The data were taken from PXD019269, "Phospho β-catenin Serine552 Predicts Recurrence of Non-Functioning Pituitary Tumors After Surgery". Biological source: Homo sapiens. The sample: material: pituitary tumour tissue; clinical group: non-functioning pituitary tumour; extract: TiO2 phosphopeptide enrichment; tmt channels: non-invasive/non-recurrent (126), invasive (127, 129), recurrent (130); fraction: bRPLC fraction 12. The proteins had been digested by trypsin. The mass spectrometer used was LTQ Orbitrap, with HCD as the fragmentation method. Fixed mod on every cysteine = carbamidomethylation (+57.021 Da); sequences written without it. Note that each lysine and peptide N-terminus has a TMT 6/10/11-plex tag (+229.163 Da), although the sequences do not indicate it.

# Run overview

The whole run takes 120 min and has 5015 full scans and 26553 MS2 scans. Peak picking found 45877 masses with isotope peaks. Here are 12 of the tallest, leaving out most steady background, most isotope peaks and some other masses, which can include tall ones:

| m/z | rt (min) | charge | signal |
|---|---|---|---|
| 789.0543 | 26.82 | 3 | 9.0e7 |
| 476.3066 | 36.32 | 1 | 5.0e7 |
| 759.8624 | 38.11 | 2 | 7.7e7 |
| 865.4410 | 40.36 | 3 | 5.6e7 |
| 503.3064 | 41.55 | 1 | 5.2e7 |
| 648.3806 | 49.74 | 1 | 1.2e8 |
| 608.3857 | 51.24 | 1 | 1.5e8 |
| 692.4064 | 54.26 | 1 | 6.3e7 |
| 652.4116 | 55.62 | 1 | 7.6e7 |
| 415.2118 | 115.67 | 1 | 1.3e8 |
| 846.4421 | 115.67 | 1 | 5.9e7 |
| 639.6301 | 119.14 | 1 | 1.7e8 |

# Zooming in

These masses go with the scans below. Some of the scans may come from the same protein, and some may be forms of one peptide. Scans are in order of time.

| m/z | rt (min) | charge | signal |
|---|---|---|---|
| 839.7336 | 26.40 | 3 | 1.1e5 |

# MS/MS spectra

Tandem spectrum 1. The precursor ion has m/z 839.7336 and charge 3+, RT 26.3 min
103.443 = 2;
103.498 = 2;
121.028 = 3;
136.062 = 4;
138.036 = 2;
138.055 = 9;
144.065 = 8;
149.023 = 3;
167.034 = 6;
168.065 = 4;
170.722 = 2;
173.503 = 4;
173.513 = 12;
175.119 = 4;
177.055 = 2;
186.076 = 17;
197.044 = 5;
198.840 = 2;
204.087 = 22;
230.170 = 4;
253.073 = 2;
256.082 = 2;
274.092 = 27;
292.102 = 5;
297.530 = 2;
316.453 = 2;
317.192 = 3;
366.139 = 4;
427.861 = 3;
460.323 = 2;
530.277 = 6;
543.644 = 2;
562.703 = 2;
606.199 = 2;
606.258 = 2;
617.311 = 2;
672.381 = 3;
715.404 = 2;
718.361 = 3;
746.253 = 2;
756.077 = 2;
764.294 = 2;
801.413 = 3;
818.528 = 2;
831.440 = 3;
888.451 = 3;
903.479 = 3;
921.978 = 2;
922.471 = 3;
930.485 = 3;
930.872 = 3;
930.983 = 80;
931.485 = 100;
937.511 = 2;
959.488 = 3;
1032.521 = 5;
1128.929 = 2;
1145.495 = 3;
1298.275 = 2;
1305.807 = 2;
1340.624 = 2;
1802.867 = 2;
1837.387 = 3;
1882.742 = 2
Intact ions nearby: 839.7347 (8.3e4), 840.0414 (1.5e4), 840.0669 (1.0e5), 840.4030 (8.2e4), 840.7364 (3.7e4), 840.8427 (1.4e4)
Assignments:
- y1 +R, 175.119
- y3 +AA, 317.192
- y6 +QQV, 672.381
- y7 +E, 801.413
- y8 +S, 888.451
- y9 +A, 959.488
- b3 +GQD, 530.277
- b4 +S, 617.311
- b5 +T, 718.361
- b6 +I, 831.440
- HexNAc fragment, 138.055
- HexNAc fragment, 144.065
- HexNAc-2H2O, 168.065
- HexNAc-H2O, 186.076
- HexNAc, 204.087
- NeuAc-H2O, 274.092
- NeuAc, 292.102
- HexHexNAc, 366.139
- Y0 2+, 930.983
- Y1 2+, 1032.521
- whole tag, 230.170
- Y0 2+ isotope, 931.485
Top hit: GQDSTIAASEQQVAAR plus O-linked sugar of composition HexNAc1Hex1NeuAc1 (+656.228 Da), site not determined
ID confidence: strong, 90%

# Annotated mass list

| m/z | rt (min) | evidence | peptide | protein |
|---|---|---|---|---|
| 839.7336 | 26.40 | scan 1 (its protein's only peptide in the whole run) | GQDSTIAASEQQVAAR, carrying O-linked sugar of composition HexNAc1Hex1NeuAc1 (+656.228 Da) at an undetermined site | VCAN (rests on one peptide) |